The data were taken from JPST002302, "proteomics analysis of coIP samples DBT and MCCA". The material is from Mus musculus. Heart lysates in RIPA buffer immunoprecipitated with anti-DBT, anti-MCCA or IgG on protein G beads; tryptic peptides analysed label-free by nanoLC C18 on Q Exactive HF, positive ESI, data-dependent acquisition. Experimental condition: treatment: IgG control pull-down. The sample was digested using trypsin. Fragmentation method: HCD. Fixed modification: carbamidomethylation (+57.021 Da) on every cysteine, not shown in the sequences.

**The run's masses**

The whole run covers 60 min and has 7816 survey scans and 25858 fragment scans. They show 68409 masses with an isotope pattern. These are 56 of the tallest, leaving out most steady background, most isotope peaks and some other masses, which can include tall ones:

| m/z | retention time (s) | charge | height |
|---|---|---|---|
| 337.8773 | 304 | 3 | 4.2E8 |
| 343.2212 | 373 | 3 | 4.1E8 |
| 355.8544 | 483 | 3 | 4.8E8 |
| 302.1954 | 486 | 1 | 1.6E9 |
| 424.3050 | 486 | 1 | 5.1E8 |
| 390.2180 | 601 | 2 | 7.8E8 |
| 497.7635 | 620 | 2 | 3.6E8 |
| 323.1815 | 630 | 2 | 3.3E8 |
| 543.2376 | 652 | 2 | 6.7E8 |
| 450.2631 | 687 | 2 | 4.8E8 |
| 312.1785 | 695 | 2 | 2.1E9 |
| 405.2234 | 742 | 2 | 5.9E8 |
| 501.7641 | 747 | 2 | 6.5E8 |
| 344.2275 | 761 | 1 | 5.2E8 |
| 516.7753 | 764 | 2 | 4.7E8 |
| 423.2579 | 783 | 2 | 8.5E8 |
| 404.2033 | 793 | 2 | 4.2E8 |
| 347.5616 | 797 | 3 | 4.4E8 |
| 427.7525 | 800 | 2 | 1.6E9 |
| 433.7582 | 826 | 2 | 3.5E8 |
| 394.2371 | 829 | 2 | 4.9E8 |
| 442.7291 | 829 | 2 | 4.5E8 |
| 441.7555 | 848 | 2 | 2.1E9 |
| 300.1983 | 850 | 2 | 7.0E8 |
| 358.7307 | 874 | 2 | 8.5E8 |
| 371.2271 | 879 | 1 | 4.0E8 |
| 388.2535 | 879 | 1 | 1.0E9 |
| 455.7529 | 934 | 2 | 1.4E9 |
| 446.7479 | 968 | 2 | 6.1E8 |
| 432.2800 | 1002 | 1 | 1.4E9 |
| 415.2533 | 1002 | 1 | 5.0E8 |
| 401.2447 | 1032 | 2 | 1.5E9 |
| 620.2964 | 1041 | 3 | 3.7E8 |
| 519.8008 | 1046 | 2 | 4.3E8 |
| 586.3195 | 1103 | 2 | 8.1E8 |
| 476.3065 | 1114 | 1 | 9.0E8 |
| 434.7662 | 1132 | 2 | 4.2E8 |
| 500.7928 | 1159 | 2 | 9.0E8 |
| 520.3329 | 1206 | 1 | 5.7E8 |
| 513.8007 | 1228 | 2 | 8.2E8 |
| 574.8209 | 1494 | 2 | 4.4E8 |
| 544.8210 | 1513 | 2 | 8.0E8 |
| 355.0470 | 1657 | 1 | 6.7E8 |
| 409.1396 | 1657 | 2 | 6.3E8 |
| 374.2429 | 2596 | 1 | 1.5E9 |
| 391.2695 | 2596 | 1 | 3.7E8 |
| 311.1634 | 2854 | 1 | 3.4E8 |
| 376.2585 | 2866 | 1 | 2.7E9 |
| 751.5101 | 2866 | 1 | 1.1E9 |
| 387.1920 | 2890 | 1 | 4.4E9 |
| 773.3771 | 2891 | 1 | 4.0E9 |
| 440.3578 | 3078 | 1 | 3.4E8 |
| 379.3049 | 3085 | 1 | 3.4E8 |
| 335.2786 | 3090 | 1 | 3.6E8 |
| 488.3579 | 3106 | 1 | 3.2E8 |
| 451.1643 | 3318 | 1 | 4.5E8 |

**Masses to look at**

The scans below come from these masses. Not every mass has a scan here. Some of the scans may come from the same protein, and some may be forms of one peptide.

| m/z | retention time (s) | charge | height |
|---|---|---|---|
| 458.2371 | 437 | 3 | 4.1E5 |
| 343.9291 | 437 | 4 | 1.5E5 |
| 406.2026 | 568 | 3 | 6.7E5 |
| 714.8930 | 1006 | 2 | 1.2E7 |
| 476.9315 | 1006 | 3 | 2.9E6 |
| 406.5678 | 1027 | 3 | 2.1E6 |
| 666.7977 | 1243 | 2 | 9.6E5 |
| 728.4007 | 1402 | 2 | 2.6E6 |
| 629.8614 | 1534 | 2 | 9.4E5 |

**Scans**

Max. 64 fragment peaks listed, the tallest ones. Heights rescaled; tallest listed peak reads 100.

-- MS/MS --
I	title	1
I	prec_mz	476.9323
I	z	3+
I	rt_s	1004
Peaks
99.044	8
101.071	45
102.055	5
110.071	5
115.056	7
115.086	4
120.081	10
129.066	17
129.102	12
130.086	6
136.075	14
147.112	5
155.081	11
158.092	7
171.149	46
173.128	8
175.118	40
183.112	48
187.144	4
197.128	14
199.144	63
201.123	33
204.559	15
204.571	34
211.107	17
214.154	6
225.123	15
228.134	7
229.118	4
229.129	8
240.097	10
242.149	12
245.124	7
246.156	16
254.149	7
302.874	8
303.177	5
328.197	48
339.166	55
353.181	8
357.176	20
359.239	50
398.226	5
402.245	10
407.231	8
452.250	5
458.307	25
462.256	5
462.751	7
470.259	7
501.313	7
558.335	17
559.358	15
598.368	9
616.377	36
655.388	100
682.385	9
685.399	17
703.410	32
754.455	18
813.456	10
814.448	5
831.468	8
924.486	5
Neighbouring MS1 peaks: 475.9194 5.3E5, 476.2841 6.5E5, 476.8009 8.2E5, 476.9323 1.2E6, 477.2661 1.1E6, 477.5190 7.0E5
What it could be:
1) EVQLQQSGTVLAR (confidence 99%)
Source protein: Immunoglobulin heavy variable V1-5 (Ighv1-5, A0A0A6YWG2)
Peak labels:
Imm-Q	101.071
a1	102.055
y1-NH3	158.092
y1	175.118
a2	201.123
b2-H2O	211.107
b2	229.118
y2-NH3	229.129
y2	246.156
b3-H2O	339.166
b3	357.176
y3	359.239
y8-H2O++	407.231
b4-H2O	452.250
y4	458.307
b4	470.259
y5	559.358
y6-H2O	598.368
y6	616.377
y7-H2O	685.399
y7	703.410
y8-H2O	813.456
y8-NH3	814.448
y8	831.468

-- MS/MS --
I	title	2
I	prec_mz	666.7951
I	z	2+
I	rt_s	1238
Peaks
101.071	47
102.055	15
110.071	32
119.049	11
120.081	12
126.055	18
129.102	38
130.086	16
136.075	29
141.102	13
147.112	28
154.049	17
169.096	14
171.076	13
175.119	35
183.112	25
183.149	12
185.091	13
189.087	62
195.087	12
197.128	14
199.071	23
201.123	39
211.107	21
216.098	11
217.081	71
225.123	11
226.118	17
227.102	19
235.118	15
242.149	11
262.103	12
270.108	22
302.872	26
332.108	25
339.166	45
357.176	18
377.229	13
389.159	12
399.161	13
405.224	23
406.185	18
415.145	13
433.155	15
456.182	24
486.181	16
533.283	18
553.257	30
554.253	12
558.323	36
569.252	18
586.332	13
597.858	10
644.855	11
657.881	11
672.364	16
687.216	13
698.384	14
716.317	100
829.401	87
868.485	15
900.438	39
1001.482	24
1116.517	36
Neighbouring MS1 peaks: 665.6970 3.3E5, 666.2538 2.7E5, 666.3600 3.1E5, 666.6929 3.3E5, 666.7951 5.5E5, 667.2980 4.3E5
What it could be:
1) SEDTALYFCAR (confidence 99%)
Source protein: Ig heavy chain V region UPC10 (P01811)
Peak labels:
Imm-E	102.055
Imm-F	120.081
Imm-Y	136.075
y1	175.119
a2	189.087
b2-H2O	199.071
b2	217.081
b3	332.108
y3-NH3	389.159
y3	406.185
b4-H2O	415.145
b4	433.155
b5-H2O	486.181
y4	553.257
y5	716.317
y6	829.401
y7	900.438
y8	1001.482
y9	1116.517

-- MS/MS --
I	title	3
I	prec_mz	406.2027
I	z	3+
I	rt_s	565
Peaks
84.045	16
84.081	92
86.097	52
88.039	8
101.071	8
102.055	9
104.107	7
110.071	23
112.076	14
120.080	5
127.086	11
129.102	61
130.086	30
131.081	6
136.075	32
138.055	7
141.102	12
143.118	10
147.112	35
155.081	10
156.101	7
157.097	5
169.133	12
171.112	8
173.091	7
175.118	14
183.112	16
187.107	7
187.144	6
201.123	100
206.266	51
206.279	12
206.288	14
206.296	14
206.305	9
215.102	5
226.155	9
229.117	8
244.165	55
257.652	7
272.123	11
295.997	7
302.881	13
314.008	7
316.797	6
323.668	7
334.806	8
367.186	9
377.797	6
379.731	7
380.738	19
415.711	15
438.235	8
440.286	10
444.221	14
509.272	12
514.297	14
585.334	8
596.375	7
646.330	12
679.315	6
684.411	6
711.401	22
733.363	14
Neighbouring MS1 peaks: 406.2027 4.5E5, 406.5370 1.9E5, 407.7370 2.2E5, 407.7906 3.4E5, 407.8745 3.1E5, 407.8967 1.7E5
What it could be:
1) DLTGPSHAGAYK (confidence 99%)
Source protein: D-glutamate cyclase, mitochondrial (Dglucy, Q8BH86)
Peak labels:
Imm-K-NH3	84.081
Imm-L/I	86.097
a1	88.039
Imm-H	110.071
y1-H2O	129.102
y1-NH3	130.086
Imm-Y	136.075
y1	147.112
a2	201.123
b2	229.117
y6++	323.668
y7++	367.186
y8++	415.711
y4	438.235
y9++	444.221
y5	509.272
y6	646.330
y7	733.363

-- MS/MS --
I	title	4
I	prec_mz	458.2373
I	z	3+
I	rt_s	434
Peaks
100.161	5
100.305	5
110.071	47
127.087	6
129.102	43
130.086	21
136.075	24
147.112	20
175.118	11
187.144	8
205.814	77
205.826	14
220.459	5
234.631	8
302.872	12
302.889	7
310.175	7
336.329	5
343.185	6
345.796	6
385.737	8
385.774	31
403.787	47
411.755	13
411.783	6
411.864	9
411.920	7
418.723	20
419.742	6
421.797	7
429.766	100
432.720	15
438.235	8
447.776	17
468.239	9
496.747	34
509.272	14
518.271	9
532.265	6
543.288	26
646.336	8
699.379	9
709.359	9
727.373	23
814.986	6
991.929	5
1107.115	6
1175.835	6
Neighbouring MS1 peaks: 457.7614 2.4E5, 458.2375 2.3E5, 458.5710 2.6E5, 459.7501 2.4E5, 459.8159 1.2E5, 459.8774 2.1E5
Compared with scan 3, the neutral mass is about 156.10 Da heavier. Shared peaks include scan 3's y1, y4, y5 and y6.
What it could be:
1) RDLTGPSHAGAYK (confidence 99%)
Source protein: D-glutamate cyclase, mitochondrial (Dglucy, Q8BH86)
Peak labels:
Imm-H	110.071
y1-H2O	129.102
y1-NH3	130.086
Imm-Y	136.075
y1	147.112
b4-H2O++	234.631
y2	310.175
b8++	432.720
y4	438.235
b9++	468.239
b10++	496.747
y5	509.272
b11++	532.265
b5	543.288
y6	646.336
a7	699.379
b7-H2O	709.359
b7	727.373

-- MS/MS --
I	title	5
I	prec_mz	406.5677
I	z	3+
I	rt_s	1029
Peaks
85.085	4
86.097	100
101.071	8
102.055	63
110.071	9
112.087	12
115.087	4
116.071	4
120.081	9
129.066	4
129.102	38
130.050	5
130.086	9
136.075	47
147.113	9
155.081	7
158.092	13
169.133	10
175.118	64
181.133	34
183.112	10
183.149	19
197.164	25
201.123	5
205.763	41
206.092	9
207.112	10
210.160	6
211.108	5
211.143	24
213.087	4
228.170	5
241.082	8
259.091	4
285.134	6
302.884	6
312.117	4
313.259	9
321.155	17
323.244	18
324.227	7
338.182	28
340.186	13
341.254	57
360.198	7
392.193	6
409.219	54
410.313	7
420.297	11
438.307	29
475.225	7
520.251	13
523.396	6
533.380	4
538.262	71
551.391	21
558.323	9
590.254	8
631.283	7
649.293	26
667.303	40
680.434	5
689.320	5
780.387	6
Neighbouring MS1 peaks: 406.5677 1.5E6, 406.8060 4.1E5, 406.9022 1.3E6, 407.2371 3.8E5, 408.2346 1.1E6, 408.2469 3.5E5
What it could be:
1) KVLPLEEAYR (confidence 99%)
Source protein: EH domain-containing protein 4 (Ehd4, Q9EQP2)
Peak labels:
Imm-L/I	86.097
Imm-E	102.055
Imm-R-NH3	112.087
Imm-Y	136.075
y1-NH3	158.092
y1	175.118
b2-H2O	210.160
b2-NH3	211.143
b2	228.170
int(EE-H2O)	241.082
int(EE)	259.091
a3	313.259
y2-NH3	321.155
b3-H2O	323.244
b3-NH3	324.227
y2	338.182
int(PLE)	340.186
b3	341.254
y3-NH3	392.193
y3	409.219
a4	410.313
b4-H2O	420.297
b4	438.307
y4-H2O	520.251
a5	523.396
b5-H2O	533.380
y4	538.262
b5	551.391
y5-H2O	649.293
y5	667.303
b6	680.434
y6	780.387

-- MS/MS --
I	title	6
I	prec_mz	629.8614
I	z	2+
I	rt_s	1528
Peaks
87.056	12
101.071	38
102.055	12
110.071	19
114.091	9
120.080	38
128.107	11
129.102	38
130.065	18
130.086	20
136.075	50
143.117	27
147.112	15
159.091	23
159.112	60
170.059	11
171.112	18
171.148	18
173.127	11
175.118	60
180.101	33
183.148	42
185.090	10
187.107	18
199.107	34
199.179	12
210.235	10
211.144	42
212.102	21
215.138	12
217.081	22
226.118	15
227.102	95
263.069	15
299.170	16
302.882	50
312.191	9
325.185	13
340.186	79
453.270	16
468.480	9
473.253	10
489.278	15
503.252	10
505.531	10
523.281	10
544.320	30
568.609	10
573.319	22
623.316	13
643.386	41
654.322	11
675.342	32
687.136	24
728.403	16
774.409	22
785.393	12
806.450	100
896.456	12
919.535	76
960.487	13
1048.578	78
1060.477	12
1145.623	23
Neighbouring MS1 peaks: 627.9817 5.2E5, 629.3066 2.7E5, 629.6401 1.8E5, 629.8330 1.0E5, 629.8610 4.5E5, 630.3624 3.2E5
What it could be:
1) LPEIYVQLQR (confidence 99%)
Source protein: EH domain-containing protein 4 (Ehd4, Q9EQP2)
Peak labels:
Imm-Q	101.071
Imm-E	102.055
Imm-Y	136.075
y1	175.118
a2	183.148
b2	211.144
a3	312.191
b3	340.186
b4	453.270
int(PEIY)	503.252
y4	544.320
y9++	573.319
y5	643.386
y6	806.450
y7	919.535
y8	1048.578
y9	1145.623

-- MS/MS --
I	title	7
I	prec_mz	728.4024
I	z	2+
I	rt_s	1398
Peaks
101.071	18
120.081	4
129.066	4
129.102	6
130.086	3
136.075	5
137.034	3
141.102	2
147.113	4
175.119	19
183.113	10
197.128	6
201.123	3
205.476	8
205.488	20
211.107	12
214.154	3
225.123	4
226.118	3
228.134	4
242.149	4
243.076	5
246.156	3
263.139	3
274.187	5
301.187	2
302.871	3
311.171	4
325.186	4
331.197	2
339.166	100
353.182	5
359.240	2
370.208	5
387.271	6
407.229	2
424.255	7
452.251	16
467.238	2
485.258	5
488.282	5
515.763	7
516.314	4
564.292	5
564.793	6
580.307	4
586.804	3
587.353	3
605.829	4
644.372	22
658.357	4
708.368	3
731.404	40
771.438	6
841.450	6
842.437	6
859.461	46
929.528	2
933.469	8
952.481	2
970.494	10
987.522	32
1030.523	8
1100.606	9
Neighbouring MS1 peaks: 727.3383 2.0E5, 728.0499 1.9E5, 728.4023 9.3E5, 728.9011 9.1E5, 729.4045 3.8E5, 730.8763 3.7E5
What it could be:
1) QVQLQQSGAELVR (confidence 99%)
Source protein: Immunoglobulin heavy variable V1-23 (Ighv1-23, A0A0A6YVW3)
Peak labels:
a1	101.071
int(GA)	129.066
y1	175.119
b2-NH3	211.107
int(QL-CO)	214.154
b2	228.134
int(QL)	242.149
y2	274.187
b3-NH3	339.166
int(QLQ)	370.208
y3	387.271
b4-NH3	452.251
y9-H2O++	485.258
y4	516.314
b5-NH3	580.307
y5	587.353
y11-H2O++	605.829
y6	644.372
b6-NH3	708.368
y7	731.404
y8-H2O	841.450
y8-NH3	842.437
y8	859.461
y9-NH3	970.494
y9	987.522
y10	1100.606

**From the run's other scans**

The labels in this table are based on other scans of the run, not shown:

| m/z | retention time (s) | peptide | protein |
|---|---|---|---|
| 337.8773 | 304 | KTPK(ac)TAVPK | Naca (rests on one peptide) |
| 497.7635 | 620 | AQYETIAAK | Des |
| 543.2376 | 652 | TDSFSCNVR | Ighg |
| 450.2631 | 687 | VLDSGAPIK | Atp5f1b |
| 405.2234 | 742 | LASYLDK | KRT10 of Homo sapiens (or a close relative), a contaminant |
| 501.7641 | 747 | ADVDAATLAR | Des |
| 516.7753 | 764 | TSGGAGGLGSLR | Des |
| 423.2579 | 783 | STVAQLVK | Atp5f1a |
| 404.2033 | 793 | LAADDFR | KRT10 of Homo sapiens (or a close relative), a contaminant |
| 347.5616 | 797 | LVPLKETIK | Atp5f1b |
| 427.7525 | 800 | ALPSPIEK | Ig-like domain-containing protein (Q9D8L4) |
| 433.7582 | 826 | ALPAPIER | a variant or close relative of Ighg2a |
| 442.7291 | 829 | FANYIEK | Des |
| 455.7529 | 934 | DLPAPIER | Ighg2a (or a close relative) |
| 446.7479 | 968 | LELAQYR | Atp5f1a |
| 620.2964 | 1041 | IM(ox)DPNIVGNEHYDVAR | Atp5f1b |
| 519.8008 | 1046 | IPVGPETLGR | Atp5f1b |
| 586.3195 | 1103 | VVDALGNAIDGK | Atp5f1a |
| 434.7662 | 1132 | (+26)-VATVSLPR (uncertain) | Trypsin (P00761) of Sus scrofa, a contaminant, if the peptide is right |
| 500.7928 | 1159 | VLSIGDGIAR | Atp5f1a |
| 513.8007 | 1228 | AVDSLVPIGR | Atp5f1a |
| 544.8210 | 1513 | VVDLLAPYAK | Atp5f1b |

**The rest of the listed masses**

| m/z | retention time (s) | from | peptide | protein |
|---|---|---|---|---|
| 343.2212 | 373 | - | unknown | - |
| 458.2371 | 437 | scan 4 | RDLTGPSHAGAYK | Dglucy |
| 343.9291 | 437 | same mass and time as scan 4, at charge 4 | RDLTGPSHAGAYK | Dglucy |
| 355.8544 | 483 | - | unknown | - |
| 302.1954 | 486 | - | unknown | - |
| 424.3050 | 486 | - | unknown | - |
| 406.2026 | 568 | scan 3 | DLTGPSHAGAYK | Dglucy |
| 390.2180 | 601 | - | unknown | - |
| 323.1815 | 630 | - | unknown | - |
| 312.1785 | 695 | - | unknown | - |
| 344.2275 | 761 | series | probably a PEG-type polymer or detergent, in a series 44.026 Da apart in neutral mass | - |
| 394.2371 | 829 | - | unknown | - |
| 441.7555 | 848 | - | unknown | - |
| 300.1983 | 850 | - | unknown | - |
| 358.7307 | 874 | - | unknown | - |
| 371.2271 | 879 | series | probably a PEG-type polymer or detergent, in a series 44.026 Da apart in neutral mass | - |
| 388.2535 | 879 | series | probably a PEG-type polymer or detergent, in a series 44.026 Da apart in neutral mass | - |
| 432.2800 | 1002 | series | probably a PEG-type polymer or detergent, in a series 44.026 Da apart in neutral mass | - |
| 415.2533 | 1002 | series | probably a PEG-type polymer or detergent, in a series 44.026 Da apart in neutral mass | - |
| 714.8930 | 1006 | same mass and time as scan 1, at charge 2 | EVQLQQSGTVLAR | Ighv1-5 |
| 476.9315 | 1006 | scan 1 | EVQLQQSGTVLAR | Ighv1-5 |
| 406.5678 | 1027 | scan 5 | KVLPLEEAYR | Ehd4 |
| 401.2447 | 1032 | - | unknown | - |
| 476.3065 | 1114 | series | probably a PEG-type polymer or detergent, in a series 44.026 Da apart in neutral mass | - |
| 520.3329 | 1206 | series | probably a PEG-type polymer or detergent, in a series 44.026 Da apart in neutral mass | - |
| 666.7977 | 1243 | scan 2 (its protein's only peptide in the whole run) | SEDTALYFCAR | Ig heavy chain V region UPC10 (P01811) (rests on one peptide) |
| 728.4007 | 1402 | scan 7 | QVQLQQSGAELVR | Ighv1-23 |
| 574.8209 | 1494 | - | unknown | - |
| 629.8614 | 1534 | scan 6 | LPEIYVQLQR | Ehd4 |
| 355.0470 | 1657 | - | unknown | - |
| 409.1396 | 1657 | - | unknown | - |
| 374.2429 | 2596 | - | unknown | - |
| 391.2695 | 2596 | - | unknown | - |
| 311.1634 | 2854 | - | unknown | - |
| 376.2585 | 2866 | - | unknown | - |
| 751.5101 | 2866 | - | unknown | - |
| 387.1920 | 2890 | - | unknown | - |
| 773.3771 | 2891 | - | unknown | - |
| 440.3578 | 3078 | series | probably a PEG-type polymer or detergent, in a series 44.026 Da apart in neutral mass | - |
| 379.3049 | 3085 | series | probably a PEG-type polymer or detergent, in a series 44.026 Da apart in neutral mass | - |
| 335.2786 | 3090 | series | probably a PEG-type polymer or detergent, in a series 44.026 Da apart in neutral mass | - |
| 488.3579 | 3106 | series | probably a PEG-type polymer or detergent, in a series 44.026 Da apart in neutral mass | - |
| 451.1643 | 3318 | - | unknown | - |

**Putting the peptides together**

- Scans 3 and 4: 2 peptides of D-glutamate cyclase, mitochondrial (Dglucy, Q8BH86). These scans cover residues 137-149 of its 617 residues.
- Scans 5 and 6: 2 peptides of EH domain-containing protein 4 (Ehd4, Q9EQP2). These scans cover residues 35-44 and 338-347 of its 541 residues.